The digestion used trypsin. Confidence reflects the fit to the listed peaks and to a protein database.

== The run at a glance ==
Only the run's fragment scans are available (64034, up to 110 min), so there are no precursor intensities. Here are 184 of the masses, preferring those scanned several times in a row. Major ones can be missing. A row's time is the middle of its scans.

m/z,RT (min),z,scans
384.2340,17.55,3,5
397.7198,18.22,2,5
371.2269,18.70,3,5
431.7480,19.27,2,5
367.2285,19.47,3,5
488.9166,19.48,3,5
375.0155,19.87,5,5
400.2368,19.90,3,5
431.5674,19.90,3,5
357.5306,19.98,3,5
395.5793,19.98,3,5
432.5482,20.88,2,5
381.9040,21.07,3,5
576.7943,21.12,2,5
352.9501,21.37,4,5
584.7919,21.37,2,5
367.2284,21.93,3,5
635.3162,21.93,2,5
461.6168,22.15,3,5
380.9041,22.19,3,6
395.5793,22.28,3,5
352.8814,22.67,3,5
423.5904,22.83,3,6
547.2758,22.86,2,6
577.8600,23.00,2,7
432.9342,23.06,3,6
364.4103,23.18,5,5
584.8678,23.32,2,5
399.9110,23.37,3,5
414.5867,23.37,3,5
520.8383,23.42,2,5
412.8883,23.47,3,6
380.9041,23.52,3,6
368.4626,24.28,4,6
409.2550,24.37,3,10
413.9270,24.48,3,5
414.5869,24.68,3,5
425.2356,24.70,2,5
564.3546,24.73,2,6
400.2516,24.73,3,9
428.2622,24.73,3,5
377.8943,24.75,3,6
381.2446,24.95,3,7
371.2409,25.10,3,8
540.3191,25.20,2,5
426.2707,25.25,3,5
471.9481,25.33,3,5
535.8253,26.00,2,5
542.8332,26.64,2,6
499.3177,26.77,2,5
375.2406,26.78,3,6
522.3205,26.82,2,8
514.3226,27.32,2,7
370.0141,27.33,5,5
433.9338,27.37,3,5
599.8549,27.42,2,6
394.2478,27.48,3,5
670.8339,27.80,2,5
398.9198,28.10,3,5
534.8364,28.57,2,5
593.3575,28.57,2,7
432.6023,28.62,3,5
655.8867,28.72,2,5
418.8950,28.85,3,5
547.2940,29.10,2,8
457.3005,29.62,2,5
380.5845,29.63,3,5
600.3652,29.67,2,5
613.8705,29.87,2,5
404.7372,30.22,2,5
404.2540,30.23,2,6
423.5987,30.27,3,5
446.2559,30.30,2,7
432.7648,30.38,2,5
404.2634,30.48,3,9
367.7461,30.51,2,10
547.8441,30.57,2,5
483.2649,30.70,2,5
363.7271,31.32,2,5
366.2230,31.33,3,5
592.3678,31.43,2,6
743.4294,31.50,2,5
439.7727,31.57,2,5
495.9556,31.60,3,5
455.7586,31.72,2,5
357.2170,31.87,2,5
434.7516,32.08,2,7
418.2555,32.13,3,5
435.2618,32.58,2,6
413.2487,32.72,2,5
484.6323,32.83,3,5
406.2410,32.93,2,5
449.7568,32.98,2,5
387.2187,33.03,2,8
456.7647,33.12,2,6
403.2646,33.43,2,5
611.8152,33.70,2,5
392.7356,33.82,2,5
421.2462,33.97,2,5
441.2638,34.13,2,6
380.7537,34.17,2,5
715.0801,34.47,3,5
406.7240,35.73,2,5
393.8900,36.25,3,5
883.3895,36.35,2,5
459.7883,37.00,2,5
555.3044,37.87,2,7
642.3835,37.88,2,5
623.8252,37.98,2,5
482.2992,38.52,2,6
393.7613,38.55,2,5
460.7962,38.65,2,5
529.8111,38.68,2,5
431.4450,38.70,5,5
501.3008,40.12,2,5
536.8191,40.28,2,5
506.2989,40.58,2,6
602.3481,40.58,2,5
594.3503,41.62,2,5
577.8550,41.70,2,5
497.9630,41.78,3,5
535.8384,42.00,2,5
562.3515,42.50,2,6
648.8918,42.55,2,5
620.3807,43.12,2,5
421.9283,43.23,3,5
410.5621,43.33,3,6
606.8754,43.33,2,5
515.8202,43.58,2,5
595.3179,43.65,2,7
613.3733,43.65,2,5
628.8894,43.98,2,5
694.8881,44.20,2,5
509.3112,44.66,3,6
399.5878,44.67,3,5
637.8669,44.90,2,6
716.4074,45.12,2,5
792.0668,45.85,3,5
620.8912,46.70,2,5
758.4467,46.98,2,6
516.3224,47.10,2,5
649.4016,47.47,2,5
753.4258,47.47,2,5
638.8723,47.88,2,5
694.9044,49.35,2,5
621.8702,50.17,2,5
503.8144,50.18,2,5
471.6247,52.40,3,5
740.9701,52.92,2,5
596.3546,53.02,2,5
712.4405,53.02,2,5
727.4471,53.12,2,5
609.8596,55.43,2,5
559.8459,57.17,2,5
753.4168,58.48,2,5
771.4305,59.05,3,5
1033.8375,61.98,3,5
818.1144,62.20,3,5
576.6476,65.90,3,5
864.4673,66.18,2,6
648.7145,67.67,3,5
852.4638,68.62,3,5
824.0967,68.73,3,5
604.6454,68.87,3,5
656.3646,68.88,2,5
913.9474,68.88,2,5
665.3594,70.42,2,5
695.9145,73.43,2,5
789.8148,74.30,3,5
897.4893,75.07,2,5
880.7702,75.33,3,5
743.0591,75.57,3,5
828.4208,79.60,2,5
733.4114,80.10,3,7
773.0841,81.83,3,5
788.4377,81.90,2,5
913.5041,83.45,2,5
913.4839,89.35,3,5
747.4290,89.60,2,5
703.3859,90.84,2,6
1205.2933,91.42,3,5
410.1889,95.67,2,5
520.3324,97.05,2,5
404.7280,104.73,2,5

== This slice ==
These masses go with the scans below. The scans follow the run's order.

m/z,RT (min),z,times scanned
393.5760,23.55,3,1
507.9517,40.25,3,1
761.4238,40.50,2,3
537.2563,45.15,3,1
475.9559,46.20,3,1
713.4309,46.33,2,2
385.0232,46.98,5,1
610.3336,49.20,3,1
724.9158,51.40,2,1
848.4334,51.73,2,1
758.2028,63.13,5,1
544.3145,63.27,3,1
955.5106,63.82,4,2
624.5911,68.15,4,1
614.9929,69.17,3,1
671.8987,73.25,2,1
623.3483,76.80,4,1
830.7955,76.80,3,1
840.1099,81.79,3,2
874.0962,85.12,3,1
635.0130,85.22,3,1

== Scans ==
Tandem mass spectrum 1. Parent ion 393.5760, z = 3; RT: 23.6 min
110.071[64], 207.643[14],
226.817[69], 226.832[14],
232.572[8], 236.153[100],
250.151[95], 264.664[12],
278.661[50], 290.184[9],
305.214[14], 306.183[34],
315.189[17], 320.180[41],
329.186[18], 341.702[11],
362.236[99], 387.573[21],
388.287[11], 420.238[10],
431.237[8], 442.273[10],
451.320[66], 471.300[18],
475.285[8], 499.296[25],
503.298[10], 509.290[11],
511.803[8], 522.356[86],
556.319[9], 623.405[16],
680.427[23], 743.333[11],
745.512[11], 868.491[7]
Best hit: not identified

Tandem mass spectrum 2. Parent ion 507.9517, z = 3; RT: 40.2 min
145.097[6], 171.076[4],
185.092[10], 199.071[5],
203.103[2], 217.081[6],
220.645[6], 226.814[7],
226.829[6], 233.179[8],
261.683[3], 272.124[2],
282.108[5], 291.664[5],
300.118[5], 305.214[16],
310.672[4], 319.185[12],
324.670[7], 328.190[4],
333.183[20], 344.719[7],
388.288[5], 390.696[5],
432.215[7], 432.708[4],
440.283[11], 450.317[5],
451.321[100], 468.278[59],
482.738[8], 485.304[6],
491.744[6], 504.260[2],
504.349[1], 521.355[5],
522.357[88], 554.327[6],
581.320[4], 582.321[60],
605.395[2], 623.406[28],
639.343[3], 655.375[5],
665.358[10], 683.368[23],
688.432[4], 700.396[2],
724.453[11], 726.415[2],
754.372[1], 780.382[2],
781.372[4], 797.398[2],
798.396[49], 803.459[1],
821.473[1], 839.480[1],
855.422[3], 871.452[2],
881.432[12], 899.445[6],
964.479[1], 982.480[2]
Best hit: [TMTpro]-YNTDTTAK[TMTpro] [99%]
What each peak is:
ion	m/z
y1	451.321
y2	522.357
y2++	261.683
y3	623.406
y4	724.453
y5	839.480
b1	468.278
b2	582.321
b3	683.368
b4	798.396
b5	899.445
y2-H2O	504.349
y3-H2O	605.395
y5-H2O	821.473
b3-H2O	665.358
b4-H2O	780.382
b4-NH3	781.372
b5-H2O	881.432
b6-H2O	982.480
a1	440.283
a2	554.327
a3	655.375
a5	871.452
internal TT-H2O	185.092
internal TD-H2O	199.071
internal TT	203.103
internal TD	217.081
intact tag	305.214

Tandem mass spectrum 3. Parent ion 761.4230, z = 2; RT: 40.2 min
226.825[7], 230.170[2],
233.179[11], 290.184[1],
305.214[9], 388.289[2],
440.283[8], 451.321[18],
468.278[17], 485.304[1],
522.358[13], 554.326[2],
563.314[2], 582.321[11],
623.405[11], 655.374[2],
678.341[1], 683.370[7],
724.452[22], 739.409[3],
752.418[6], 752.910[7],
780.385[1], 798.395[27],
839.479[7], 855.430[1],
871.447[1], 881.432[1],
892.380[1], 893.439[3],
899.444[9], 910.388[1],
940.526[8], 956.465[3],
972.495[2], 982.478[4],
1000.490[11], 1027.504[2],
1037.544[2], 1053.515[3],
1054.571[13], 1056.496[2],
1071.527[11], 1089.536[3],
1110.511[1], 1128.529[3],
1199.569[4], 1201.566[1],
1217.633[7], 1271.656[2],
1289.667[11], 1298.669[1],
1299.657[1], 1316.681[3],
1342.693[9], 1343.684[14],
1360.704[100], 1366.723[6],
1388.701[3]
Same neutral mass as scan 2, at another charge and at about the same time. The peaks in common include scan 2's b3, b4, b5, y1, y2, y3, y4 and y5.
Best hit: [TMTpro]-YNTDTTAK[TMTpro] [99%]
What each peak is:
ion	m/z
y1	451.321
y2	522.358
y3	623.405
y4	724.452
y5	839.479
y6	940.526
y7	1054.571
b1	468.278
b2	582.321
b3	683.370
b4	798.395
b5	899.444
b6	1000.490
b7	1071.527
y7-NH3	1037.544
b4-H2O	780.385
b5-H2O	881.432
b6-H2O	982.478
b7-H2O	1053.515
a1	440.283
a2	554.326
a3	655.374
a5	871.447
a6	972.495
parent-H2O++	752.418
parent-NH3++	752.910
intact tag	305.214

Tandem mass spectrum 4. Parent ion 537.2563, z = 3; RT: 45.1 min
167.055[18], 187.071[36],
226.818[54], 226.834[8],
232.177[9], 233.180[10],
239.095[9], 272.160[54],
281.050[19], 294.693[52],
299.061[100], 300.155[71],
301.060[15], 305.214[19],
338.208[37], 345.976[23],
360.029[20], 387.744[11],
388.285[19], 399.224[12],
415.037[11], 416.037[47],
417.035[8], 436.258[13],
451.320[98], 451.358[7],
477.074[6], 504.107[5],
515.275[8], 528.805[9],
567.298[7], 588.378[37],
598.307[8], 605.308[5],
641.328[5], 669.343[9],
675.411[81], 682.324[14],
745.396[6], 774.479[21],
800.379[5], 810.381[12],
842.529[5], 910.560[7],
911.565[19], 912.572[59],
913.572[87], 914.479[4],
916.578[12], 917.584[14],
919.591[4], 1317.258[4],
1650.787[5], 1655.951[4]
Best hit: [TMTpro]-MMDQMANHATR [90%]
What each peak is:
ion	m/z
y5	598.307
y6	669.343
y7	800.379
b1	436.258
b2	567.298
b3	682.324
b4	810.381
intact tag	305.214

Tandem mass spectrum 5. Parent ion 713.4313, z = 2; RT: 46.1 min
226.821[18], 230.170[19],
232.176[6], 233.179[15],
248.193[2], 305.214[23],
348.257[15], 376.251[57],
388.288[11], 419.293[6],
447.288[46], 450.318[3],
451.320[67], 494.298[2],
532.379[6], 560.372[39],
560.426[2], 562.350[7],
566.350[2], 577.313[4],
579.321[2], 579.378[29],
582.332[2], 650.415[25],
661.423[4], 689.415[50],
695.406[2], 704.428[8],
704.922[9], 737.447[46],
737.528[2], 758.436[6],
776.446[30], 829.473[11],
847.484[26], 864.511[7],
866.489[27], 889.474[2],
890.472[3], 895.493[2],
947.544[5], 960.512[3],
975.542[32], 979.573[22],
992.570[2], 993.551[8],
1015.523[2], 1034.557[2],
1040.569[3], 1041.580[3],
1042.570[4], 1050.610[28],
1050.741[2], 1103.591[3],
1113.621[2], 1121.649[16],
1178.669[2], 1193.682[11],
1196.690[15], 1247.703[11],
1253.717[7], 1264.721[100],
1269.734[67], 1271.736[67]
Best hit: [TMTpro]-AALESAQK[TMTpro] [99%]
What each peak is:
ion	m/z
y1	451.320
y2	579.378
y3	650.415
y4	737.447
y5	866.489
y6	979.573
y7	1050.610
b1	376.251
b2	447.288
b3	560.372
b4	689.415
b5	776.446
b6	847.484
b7	975.542
y2-NH3	562.350
b5-H2O	758.436
b6-H2O	829.473
a1	348.257
a2	419.293
a3	532.379
a4	661.423
a7	947.544
parent-H2O++	704.428
parent-NH3++	704.922
intact tag	305.214

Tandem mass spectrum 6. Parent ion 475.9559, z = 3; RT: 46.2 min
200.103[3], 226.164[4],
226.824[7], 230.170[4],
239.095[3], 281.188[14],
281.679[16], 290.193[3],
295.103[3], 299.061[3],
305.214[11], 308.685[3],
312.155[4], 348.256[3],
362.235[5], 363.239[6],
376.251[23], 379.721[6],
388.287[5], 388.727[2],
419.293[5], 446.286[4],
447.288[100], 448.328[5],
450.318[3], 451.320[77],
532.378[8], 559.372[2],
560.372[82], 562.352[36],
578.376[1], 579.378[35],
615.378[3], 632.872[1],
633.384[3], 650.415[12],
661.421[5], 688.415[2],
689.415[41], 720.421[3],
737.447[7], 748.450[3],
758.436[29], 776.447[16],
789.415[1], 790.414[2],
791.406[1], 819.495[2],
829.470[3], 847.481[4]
Same neutral mass as scan 5, at another charge and at about the same time. The peaks in common include that scan's b3, b4, b5, b6, y1, y2, y3 and y4.
Best hit: [TMTpro]-AALESAQK[TMTpro] [99%]
What each peak is:
ion	m/z
y1	451.320
y1++	226.164
y2	579.378
y2++	290.193
y3	650.415
y4	737.447
b1	376.251
b2	447.288
b3	560.372
b4	689.415
b5	776.447
b6	847.481
y2-NH3	562.352
y2-NH3++	281.679
y3-NH3	633.384
y4-NH3	720.421
b5-H2O	758.436
b6-H2O	829.470
a1	348.256
a2	419.293
a3	532.378
a4	661.421
a5	748.450
a6	819.495
internal AQ	200.103
intact tag	305.214

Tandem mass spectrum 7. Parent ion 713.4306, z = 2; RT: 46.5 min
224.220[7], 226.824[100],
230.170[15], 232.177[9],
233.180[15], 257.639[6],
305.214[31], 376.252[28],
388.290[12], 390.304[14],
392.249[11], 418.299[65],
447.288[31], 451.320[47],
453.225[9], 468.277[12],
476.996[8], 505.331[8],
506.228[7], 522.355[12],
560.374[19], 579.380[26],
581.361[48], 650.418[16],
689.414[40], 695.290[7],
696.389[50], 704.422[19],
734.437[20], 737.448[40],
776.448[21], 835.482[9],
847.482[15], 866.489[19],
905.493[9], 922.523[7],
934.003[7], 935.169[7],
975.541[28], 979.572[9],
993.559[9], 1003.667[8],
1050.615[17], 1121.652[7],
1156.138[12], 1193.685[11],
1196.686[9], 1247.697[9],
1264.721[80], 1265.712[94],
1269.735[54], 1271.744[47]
The same neutral mass as scan 6, in a different charge state and at about the same time. Shared peaks include that scan's b3, b4, b5, b6, y1, y2, y3 and y4.
Best hit: [TMTpro]-AALESAQK[TMTpro] [99%]
What each peak is:
ion	m/z
y1	451.320
y2	579.380
y3	650.418
y4	737.448
y5	866.489
y6	979.572
y7	1050.615
b1	376.252
b2	447.288
b3	560.374
b4	689.414
b5	776.448
b6	847.482
b7	975.541
parent-H2O++	704.422
intact tag	305.214

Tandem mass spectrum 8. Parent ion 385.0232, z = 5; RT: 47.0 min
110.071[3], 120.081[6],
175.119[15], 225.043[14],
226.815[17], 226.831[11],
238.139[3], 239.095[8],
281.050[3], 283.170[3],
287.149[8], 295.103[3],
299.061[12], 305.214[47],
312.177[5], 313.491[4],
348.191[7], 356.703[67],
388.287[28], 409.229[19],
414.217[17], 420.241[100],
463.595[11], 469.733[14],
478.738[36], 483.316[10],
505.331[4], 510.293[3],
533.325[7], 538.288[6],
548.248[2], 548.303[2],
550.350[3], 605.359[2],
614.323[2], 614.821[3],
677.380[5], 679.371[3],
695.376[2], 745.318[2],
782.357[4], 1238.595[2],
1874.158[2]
Best hit: [TMTpro]-DIK[TMTpro]EDFRPHR [99%]
What each peak is:
ion	m/z
y1	175.119
y2	312.177
y3	409.229
y4++	283.170
y5++	356.703
y5+++	238.139
y6++	414.217
y7++	478.738
y8+++	463.595
b1	420.241
b2	533.325
b3++	483.316
y4-NH3	548.303
y5-NH3	695.376
y5-NH3++	348.191
y7-H2O++	469.733
a2	505.331
internal FRPH	538.288
internal EDFR	548.248
internal K[TMTpro]ED	677.380
imm H	110.071
imm F	120.081
intact tag	305.214

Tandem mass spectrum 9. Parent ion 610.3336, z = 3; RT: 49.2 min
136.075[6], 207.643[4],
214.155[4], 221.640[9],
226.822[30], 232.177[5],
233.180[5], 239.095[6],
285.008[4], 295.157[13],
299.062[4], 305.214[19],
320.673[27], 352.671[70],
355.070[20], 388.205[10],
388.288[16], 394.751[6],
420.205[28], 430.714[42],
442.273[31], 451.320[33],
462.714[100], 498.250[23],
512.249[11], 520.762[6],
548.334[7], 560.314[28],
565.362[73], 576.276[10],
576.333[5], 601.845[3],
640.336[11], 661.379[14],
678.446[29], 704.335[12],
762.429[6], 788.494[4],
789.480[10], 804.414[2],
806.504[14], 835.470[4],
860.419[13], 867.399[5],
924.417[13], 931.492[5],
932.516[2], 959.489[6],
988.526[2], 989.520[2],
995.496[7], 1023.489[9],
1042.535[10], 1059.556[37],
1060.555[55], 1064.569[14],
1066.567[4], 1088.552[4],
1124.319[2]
Best hit: [TMTpro]-HM[Oxidation]DYGVQINK[TMTpro] [99%]
What each peak is:
ion	m/z
y1	451.320
y2	565.362
y3	678.446
y4	806.504
b1	442.273
b1++	221.640
b2++	295.157
b3	704.335
b3++	352.671
b4	867.399
b5	924.417
b5++	462.714
b6	1023.489
b6++	512.249
b7++	576.276
y2-NH3	548.334
y4-H2O	788.494
y4-NH3	789.480
b3-CH4SO	640.336
b5-CH4SO	860.419
b6-CH4SO	959.489
a6	995.496
imm Y	136.075
intact tag	305.214

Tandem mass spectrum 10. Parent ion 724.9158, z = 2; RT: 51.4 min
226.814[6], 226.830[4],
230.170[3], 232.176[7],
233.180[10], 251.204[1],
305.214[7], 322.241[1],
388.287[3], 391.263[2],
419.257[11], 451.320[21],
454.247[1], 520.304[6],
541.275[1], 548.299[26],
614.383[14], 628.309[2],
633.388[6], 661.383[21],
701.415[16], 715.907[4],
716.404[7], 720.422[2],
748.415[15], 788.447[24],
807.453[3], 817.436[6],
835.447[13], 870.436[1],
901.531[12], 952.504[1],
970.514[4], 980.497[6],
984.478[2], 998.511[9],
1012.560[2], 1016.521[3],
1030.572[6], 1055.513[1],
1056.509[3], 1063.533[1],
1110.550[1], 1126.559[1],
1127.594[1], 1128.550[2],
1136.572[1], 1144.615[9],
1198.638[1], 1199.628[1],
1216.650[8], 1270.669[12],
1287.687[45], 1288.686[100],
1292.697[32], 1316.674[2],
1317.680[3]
Best hit: [TMTpro]-NELSSYK[TMTpro] [99%]
What each peak is:
ion	m/z
y1	451.320
y2	614.383
y3	701.415
y4	788.447
y5	901.531
y6	1030.572
b1	419.257
b2	548.299
b3	661.383
b4	748.415
b5	835.447
b6	998.511
y6-H2O	1012.560
b5-H2O	817.436
b6-H2O	980.497
a1	391.263
a2	520.304
a3	633.388
a4	720.422
a5	807.453
a6	970.514
parent-H2O++	715.907
parent-NH3++	716.404
intact tag	305.214

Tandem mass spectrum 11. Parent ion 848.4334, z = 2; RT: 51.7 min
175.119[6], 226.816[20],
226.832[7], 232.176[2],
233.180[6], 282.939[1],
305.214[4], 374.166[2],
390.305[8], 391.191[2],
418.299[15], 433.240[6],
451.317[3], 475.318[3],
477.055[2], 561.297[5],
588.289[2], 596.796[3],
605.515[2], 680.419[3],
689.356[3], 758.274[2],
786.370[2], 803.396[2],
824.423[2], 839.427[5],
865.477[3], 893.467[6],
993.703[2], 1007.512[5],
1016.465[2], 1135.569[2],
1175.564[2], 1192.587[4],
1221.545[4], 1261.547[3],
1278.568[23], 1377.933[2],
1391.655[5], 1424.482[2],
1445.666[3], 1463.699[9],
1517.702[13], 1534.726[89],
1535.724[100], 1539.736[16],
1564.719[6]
Best hit: [TMTpro]-IGSD[Dehydrated]AYNQGLSER [50%] or [TMTpro]-IGS[Dehydrated]DAYNQGLSER [40%]
Positional isomers that this scan does not fully resolve.
What each peak is under the best match:
ion	m/z
y1	175.119
y3	391.191
y5	561.297
y6	689.356
y7	803.396
y11	1221.545
y12	1278.568
b1	418.299
b2	475.318
b6	893.467
b7	1007.512
b8	1135.569
b9	1192.587
y3-NH3	374.166
y7-NH3	786.370
y12-NH3	1261.547
b9-NH3	1175.564
a1	390.305
a6	865.477
parent-H2O++	839.427
intact tag	305.214

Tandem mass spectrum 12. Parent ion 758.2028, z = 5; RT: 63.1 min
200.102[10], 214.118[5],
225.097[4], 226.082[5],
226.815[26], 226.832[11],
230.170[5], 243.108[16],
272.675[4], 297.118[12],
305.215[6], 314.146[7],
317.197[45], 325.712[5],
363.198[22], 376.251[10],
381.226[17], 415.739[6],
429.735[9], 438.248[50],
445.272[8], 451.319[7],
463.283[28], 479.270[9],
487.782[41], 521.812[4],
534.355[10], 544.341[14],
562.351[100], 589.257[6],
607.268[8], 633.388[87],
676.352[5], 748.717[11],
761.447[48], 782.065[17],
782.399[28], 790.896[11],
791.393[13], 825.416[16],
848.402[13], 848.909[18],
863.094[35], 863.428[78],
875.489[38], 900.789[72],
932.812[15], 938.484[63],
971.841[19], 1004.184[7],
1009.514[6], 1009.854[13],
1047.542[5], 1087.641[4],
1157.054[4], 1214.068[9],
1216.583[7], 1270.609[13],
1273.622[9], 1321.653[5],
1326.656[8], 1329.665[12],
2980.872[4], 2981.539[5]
Best hit: [TMTpro]-ASVAQNVILNETK[TMTpro]DDATGNK[TMTpro]T[Dehydrated]DEDSTR [35%] or [TMTpro]-ASVAQNVILNETK[TMTpro]DDATGNK[TMTpro]TD[Dehydrated]EDSTR [30%] or [TMTpro]-ASVAQNVILNETK[TMTpro]DDAT[Dehydrated]GNK[TMTpro]TDEDSTR [15%]
Positional isomers that this scan does not fully resolve.
What each peak is under the best match:
ion	m/z
y3	363.198
y5	607.268
y12++	790.896
y13++	848.402
y16+++	782.065
y18+++	863.094
y19+++	900.789
y20+++	938.484
y22+++	1009.514
b1	376.251
b2	463.283
b3	562.351
b4	633.388
b5	761.447
b6	875.489
b8	1087.641
y5-H2O	589.257
b2-H2O	445.272
b3-H2O	544.341
a3	534.355
internal AQ	200.102
internal NV	214.118
internal QN	243.108
internal AQN	314.146
intact tag	305.215
y16+++ iso1	782.399
y12++ iso1	791.393
y13++ iso1	848.909
y18+++ iso1	863.428
y22+++ iso1	1009.854

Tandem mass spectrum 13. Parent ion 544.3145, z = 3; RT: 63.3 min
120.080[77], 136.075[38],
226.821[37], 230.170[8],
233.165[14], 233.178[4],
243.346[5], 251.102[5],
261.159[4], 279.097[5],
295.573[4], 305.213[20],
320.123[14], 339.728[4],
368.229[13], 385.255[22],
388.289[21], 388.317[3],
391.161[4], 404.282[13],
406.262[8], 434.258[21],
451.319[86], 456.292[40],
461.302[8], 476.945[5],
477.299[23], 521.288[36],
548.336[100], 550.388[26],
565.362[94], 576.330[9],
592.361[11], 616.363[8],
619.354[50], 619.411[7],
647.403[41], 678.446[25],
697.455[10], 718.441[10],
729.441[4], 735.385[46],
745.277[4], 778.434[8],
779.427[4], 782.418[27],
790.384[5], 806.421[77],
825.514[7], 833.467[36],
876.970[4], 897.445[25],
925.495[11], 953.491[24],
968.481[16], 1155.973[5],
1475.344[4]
Best hit: [TMTpro]-ESVN[Deamidated]AFLNK[TMTpro] [98%]
What each peak is:
ion	m/z
y1	451.319
y2	565.362
y3	678.446
y3++	339.728
y4	825.514
b1	434.258
b2	521.288
b4	735.385
b5	806.421
b6	953.491
y2-NH3	548.336
a1	406.262
a3	592.361
a6	925.495
internal FL-CO	233.165
internal FL	261.159
imm F	120.080
intact tag	305.213

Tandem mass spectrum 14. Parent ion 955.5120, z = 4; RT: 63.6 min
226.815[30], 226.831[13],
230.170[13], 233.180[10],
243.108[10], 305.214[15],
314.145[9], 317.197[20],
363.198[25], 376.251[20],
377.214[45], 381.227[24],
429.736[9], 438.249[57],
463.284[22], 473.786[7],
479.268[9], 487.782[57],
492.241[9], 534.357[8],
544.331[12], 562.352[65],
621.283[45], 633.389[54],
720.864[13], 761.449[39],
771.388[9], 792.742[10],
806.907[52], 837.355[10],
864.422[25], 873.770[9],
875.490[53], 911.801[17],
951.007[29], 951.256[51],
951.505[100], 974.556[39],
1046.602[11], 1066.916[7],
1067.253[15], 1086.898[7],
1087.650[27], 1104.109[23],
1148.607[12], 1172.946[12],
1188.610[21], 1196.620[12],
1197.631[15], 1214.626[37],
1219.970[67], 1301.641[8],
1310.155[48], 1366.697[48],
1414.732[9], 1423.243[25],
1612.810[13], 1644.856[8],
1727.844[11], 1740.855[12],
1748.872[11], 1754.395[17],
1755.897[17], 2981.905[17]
Best hit: [TMTpro]-ASVAQNVILNETK[TMTpro]DDATGNK[TMTpro]TDEDSTR[Methyl] [40%] or [TMTpro]-ASVAQNVILNETK[TMTpro]DDATGNK[TMTpro]TDED[Methyl]STR [25%] or [TMTpro]-ASVAQNVILNETK[TMTpro]DDATGNK[TMTpro]TDE[Methyl]DSTR [20%]
Positional isomers that this scan does not fully resolve.
What each peak is under the best match:
ion	m/z
y3	377.214
y4	492.241
y5	621.283
y7	837.355
y10++	720.864
y11++	771.388
y12	1612.810
y12++	806.907
y13	1727.844
y13++	864.422
y16++	1188.610
y16+++	792.742
y18++	1310.155
y18+++	873.770
y19++	1366.697
y20++	1423.243
y26+++	1148.607
b1	376.251
b2	463.284
b3	562.352
b4	633.389
b5	761.449
b6	875.490
b7	974.556
b8	1087.650
b14++	1046.602
b15++	1104.109
b22+++	1066.916
y18-NH3++	1301.641
y20-NH3++	1414.732
a3	534.357
parent-H2O++++	951.007
parent-NH3++++	951.256
internal QN	243.108
internal AQN	314.145
intact tag	305.214
parent-NH3++++ iso1	951.505
b22+++ iso1	1067.253

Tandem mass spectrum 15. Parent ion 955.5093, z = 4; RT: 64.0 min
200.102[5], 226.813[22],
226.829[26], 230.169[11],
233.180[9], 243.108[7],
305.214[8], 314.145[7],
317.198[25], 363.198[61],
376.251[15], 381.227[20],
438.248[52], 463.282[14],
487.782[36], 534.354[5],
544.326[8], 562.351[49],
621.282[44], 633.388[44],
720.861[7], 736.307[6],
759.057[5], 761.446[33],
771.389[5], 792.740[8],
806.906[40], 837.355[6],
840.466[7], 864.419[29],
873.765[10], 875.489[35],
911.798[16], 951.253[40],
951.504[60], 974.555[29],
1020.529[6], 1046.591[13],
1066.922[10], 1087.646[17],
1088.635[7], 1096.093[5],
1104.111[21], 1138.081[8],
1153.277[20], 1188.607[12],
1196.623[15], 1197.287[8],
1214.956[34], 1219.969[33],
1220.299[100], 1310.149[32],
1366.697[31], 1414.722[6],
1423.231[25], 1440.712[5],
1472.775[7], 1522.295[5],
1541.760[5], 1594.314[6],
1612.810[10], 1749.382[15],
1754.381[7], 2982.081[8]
Best hit: [TMTpro]-ASVAQNVILNETK[TMTpro]DDATGNK[TMTpro]TDE[Methyl]DSTR [80%] or [TMTpro]-ASVAQNVILNETK[TMTpro]DDATGNK[TMTpro]TDED[Methyl]STR [10%]
Positional isomers that this scan does not fully resolve.
What each peak is under the best match:
ion	m/z
y3	363.198
y5	621.282
y6	736.307
y7	837.355
y10	1440.712
y10++	720.861
y11	1541.760
y11++	771.389
y12	1612.810
y12++	806.906
y13++	864.419
y15++	1138.081
y15+++	759.057
y16++	1188.607
y16+++	792.740
y18++	1310.149
y18+++	873.765
y19++	1366.697
y20++	1423.231
y21++	1472.775
b1	376.251
b2	463.282
b3	562.351
b4	633.388
b5	761.446
b6	875.489
b7	974.555
b8	1087.646
b14++	1046.591
b15++	1104.111
b22+++	1066.922
y20-NH3++	1414.722
a3	534.354
parent-NH3++++	951.253
internal AQ	200.102
internal QN	243.108
internal AQN	314.145
intact tag	305.214
parent-NH3++++ iso1	951.504

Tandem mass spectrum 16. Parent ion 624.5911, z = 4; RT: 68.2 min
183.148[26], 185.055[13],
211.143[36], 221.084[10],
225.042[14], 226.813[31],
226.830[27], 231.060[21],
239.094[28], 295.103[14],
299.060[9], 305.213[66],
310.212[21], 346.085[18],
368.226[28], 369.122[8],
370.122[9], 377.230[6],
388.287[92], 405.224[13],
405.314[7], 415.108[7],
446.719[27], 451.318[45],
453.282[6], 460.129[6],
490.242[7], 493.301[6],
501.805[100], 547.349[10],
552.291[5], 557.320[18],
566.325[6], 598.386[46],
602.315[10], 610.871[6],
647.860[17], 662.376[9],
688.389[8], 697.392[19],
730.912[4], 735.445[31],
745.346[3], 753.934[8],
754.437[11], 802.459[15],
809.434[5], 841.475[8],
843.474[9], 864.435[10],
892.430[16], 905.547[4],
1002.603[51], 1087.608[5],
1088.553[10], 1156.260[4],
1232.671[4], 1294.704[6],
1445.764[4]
Best hit: DDDNK[TMTpro]PLVYEPGLHFK[TMTpro] [99%]
What each peak is:
ion	m/z
y1	451.318
y2	598.386
y3	735.445
y3++	368.226
y5	905.547
y5++	453.282
y6	1002.603
y6++	501.805
y7++	566.325
y8	1294.704
y8++	647.860
y9++	697.392
y10++	753.934
y11++	802.459
b2	231.060
b3	346.085
b4	460.129
b5	892.430
b5++	446.719
y7-H2O++	557.320
y9-H2O++	688.389
a5	864.435
internal PL-CO	183.148
internal PL	211.143
internal PLV	310.212
internal PGLH	405.224
internal NK[TMTpro]	547.349
internal PGLHF	552.291
internal PLVYE	602.315
internal DNK[TMTpro]	662.376
intact tag	305.213
y10++ iso1	754.437

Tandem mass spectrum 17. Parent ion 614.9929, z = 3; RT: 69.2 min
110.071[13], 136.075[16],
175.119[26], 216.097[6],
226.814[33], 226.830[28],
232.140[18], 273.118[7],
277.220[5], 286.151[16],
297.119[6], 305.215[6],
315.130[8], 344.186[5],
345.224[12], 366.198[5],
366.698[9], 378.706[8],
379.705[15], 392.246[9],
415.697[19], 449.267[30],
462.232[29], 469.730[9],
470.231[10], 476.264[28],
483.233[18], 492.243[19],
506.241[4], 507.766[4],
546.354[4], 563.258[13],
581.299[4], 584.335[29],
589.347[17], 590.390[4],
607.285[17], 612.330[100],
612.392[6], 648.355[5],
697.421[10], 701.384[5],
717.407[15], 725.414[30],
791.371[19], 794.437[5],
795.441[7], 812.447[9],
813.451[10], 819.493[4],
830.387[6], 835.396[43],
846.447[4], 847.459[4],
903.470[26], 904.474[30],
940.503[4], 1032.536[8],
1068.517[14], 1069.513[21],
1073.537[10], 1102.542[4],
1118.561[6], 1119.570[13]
Best hit: [TMTpro]-SGYISQGEQLMIGR [99%]
What each peak is:
ion	m/z
y1	175.119
y2	232.140
y3	345.224
y4	476.264
y5	589.347
y6	717.407
y7	846.447
y8	903.470
y10	1118.561
b1	392.246
b2	449.267
b3	612.330
b4	725.414
b5	812.447
b6	940.503
b5-H2O	794.437
a3	584.335
a4	697.421
internal SQ	216.097
internal SQG	273.118
internal QGE-H2O	297.119
internal QGE	315.130
internal YISQ	492.243
imm Y	136.075
intact tag	305.215
b5 iso1	813.451

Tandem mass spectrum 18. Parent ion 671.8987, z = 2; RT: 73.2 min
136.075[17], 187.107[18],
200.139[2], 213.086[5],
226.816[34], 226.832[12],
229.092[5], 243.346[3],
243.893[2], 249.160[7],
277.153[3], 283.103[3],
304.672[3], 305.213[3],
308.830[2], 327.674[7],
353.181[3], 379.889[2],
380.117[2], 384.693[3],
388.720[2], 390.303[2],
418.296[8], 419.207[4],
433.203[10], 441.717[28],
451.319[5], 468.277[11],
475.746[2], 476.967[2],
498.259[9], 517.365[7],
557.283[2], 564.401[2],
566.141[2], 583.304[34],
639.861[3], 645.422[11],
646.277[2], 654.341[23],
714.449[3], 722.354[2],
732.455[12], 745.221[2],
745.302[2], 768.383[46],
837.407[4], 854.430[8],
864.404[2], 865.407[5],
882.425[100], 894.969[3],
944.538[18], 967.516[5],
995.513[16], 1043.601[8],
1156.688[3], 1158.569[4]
Best hit: [TMTpro]-IVQSPDVIPA [99%]
What each peak is:
ion	m/z
y2	187.107
b1	418.296
b2	517.365
b3	645.422
b4	732.455
b6	944.538
b7	1043.601
b8	1156.688
b4-H2O	714.449
a1	390.303
intact tag	305.213

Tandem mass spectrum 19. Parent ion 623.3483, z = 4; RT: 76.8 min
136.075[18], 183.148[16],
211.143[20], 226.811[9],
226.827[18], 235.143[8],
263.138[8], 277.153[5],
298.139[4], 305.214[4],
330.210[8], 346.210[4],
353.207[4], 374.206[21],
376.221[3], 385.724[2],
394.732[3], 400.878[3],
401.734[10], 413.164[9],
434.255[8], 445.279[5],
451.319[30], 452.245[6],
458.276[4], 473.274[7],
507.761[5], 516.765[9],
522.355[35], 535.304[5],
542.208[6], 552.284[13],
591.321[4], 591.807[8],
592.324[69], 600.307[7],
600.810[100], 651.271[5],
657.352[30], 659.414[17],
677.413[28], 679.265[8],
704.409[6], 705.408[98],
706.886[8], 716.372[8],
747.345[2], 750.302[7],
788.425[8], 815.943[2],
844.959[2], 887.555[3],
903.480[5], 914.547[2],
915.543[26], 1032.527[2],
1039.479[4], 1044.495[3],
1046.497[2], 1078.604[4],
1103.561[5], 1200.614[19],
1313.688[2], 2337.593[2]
Best hit: [TMTpro]-ETGIPLYVLPAEDEHAK[TMTpro] [99%]
What each peak is:
ion	m/z
y1	451.319
y2	522.355
y3	659.414
y3++	330.210
y4++	394.732
y5	903.480
y5++	452.245
y6	1032.527
y6++	516.765
y7	1103.561
y7++	552.284
y8	1200.614
y8++	600.810
y8+++	400.878
y9	1313.688
y9++	657.352
y10++	706.886
y11++	788.425
y12++	844.959
b1	434.255
b2	535.304
b3	592.324
b4	705.408
b6	915.543
b7	1078.604
y4-H2O++	385.724
y6-H2O++	507.761
y8-H2O++	591.807
a4	677.413
a6	887.555
internal IP-CO	183.148
internal IP	211.143
internal YV-CO	235.143
internal YV	263.138
internal LY	277.153
internal PAE	298.139
internal PLY	374.206
internal LYV	376.221
internal PAED	413.164
internal PLYV	473.274
internal PAEDE	542.208
internal PAEDEH	679.265
imm Y	136.075
intact tag	305.214

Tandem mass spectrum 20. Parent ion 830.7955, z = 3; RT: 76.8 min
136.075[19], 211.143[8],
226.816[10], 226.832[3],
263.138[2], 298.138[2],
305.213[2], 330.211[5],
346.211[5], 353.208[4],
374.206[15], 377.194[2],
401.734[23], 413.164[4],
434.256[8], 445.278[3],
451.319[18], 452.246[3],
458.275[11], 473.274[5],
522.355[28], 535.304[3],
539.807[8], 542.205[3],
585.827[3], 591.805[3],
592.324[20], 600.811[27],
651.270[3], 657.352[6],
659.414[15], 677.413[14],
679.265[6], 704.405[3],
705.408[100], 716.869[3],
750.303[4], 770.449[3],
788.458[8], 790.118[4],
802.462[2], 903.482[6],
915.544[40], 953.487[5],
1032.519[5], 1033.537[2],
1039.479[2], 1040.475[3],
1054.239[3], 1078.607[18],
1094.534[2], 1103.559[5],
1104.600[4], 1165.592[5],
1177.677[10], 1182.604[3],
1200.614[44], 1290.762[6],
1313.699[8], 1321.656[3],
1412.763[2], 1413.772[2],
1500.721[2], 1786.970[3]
The same neutral mass as scan 19, in a different charge state and at about the same time. Recurring here: scan 19's y5, y5++, y6, y7, y8, y8++, y9 and y9++.
Best hit: [TMTpro]-ETGIPLYVLPAEDEHAK[TMTpro] [99%]
What each peak is:
ion	m/z
y1	451.319
y2	522.355
y3	659.414
y3++	330.211
y4	788.458
y5	903.482
y5++	452.246
y6	1032.519
y7	1103.559
y8	1200.614
y8++	600.811
y9	1313.699
y9++	657.352
y10	1412.763
b1	434.256
b2	535.304
b3	592.324
b4	705.408
b5	802.462
b6	915.544
b7	1078.607
b8	1177.677
b9	1290.762
y4-H2O	770.449
y8-H2O	1182.604
y8-H2O++	591.805
a4	677.413
internal IP	211.143
internal YV	263.138
internal PAE	298.138
internal PLY	374.206
internal PAED	413.164
internal PLYV	473.274
internal PAEDE	542.205
internal PAEDEH	679.265
imm Y	136.075
intact tag	305.213
y10 iso1	1413.772

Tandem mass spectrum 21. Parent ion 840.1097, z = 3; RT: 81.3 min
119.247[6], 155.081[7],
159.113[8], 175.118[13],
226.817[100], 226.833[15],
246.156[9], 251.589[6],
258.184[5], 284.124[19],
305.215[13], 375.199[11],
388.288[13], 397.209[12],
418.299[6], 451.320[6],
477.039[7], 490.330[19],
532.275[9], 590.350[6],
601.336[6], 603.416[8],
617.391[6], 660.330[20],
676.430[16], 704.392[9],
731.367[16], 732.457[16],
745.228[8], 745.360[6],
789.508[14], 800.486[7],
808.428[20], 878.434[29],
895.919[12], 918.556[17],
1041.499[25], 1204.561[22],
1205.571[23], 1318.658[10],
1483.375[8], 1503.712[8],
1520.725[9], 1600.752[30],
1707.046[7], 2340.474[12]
Best hit: SVGK[TMTpro]LEPGELYYFAGIDEAR [99%]
What each peak is:
ion	m/z
y1	175.118
y2	246.156
y3	375.199
y6	660.330
y7	731.367
y8	878.434
y9	1041.499
y10	1204.561
y13	1503.712
y14	1600.752
b4	676.430
b5	789.508
b6	918.556
b9++	601.336
a2	159.113
internal EPG	284.124
internal LEPG	397.209
internal GK[TMTpro]L	603.416
internal GK[TMTpro]LE	732.457
intact tag	305.215
y10 iso1	1205.571

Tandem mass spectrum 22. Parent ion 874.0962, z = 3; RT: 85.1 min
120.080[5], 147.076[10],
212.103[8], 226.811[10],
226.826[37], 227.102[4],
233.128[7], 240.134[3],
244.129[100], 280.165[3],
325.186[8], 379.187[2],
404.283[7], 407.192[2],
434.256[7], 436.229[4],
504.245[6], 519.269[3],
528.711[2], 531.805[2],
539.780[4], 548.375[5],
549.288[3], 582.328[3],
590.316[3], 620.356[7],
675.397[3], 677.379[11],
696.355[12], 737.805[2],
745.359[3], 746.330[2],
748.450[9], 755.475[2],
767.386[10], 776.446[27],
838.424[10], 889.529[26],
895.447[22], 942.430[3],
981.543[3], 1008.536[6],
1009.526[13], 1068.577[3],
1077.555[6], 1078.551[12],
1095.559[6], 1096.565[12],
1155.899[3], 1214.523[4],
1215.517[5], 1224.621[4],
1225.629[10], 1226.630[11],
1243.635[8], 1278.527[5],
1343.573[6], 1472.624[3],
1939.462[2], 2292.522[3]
Best hit: [TMTpro]-VTDGVLPNIESADQMYM[Oxidation]NFR [85%]
What each peak is:
ion	m/z
y3	436.229
y5	746.330
y10	1278.527
b1	404.283
b3	620.356
b4	677.379
b5	776.446
b6	889.529
y4-CH4SO	519.269
y10-CH4SO	1214.523
y11-CH4SO	1343.573
a5	748.450
imm F	120.080
y10-CH4SO iso1	1215.517

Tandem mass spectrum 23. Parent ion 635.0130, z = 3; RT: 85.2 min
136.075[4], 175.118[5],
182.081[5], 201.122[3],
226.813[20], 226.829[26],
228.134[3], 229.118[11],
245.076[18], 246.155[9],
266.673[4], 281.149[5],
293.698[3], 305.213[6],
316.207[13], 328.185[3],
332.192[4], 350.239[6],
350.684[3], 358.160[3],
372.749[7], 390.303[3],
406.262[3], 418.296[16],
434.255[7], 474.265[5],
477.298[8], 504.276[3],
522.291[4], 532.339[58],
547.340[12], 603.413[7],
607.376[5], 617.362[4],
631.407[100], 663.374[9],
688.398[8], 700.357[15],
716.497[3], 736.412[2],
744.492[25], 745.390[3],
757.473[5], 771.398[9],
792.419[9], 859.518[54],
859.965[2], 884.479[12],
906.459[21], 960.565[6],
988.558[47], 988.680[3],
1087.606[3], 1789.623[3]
Best hit: [TMTpro]-TAWENIIAPQ[Deamidated]LDAR [98%]
What each peak is:
ion	m/z
y1	175.118
y2	246.155
y4	474.265
y6	700.357
y6++	350.684
y7	771.398
y8	884.479
b1	406.262
b2	477.298
b3	663.374
b4	792.419
b5	906.459
intact tag	305.213

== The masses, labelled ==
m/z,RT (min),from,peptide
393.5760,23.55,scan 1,unknown
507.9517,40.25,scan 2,[TMTpro]-YNTDTTAK[TMTpro]
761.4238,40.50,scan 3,[TMTpro]-YNTDTTAK[TMTpro]
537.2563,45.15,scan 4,[TMTpro]-MMDQMANHATR
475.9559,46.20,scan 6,[TMTpro]-AALESAQK[TMTpro]
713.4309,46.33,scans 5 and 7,[TMTpro]-AALESAQK[TMTpro]
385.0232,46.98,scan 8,[TMTpro]-DIK[TMTpro]EDFRPHR
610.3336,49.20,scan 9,[TMTpro]-HM[Oxidation]DYGVQINK[TMTpro]
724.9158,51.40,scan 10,[TMTpro]-NELSSYK[TMTpro]
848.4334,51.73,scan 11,[TMTpro]-IGSD[Dehydrated]AYNQGLSER (site uncertain)
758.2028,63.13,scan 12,[TMTpro]-ASVAQNVILNETK[TMTpro]DDATGNK[TMTpro]T[Dehydrated]DEDSTR (site uncertain)
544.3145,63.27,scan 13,[TMTpro]-ESVN[Deamidated]AFLNK[TMTpro]
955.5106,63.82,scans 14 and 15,[TMTpro]-ASVAQNVILNETK[TMTpro]DDATGNK[TMTpro]TDE[Methyl]DSTR (site uncertain)
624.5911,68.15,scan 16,DDDNK[TMTpro]PLVYEPGLHFK[TMTpro]
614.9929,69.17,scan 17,[TMTpro]-SGYISQGEQLMIGR
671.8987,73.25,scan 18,[TMTpro]-IVQSPDVIPA
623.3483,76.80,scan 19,[TMTpro]-ETGIPLYVLPAEDEHAK[TMTpro]
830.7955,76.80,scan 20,[TMTpro]-ETGIPLYVLPAEDEHAK[TMTpro]
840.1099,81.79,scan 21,SVGK[TMTpro]LEPGELYYFAGIDEAR
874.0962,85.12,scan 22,[TMTpro]-VTDGVLPNIESADQMYM[Oxidation]NFR
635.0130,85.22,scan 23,[TMTpro]-TAWENIIAPQ[Deamidated]LDAR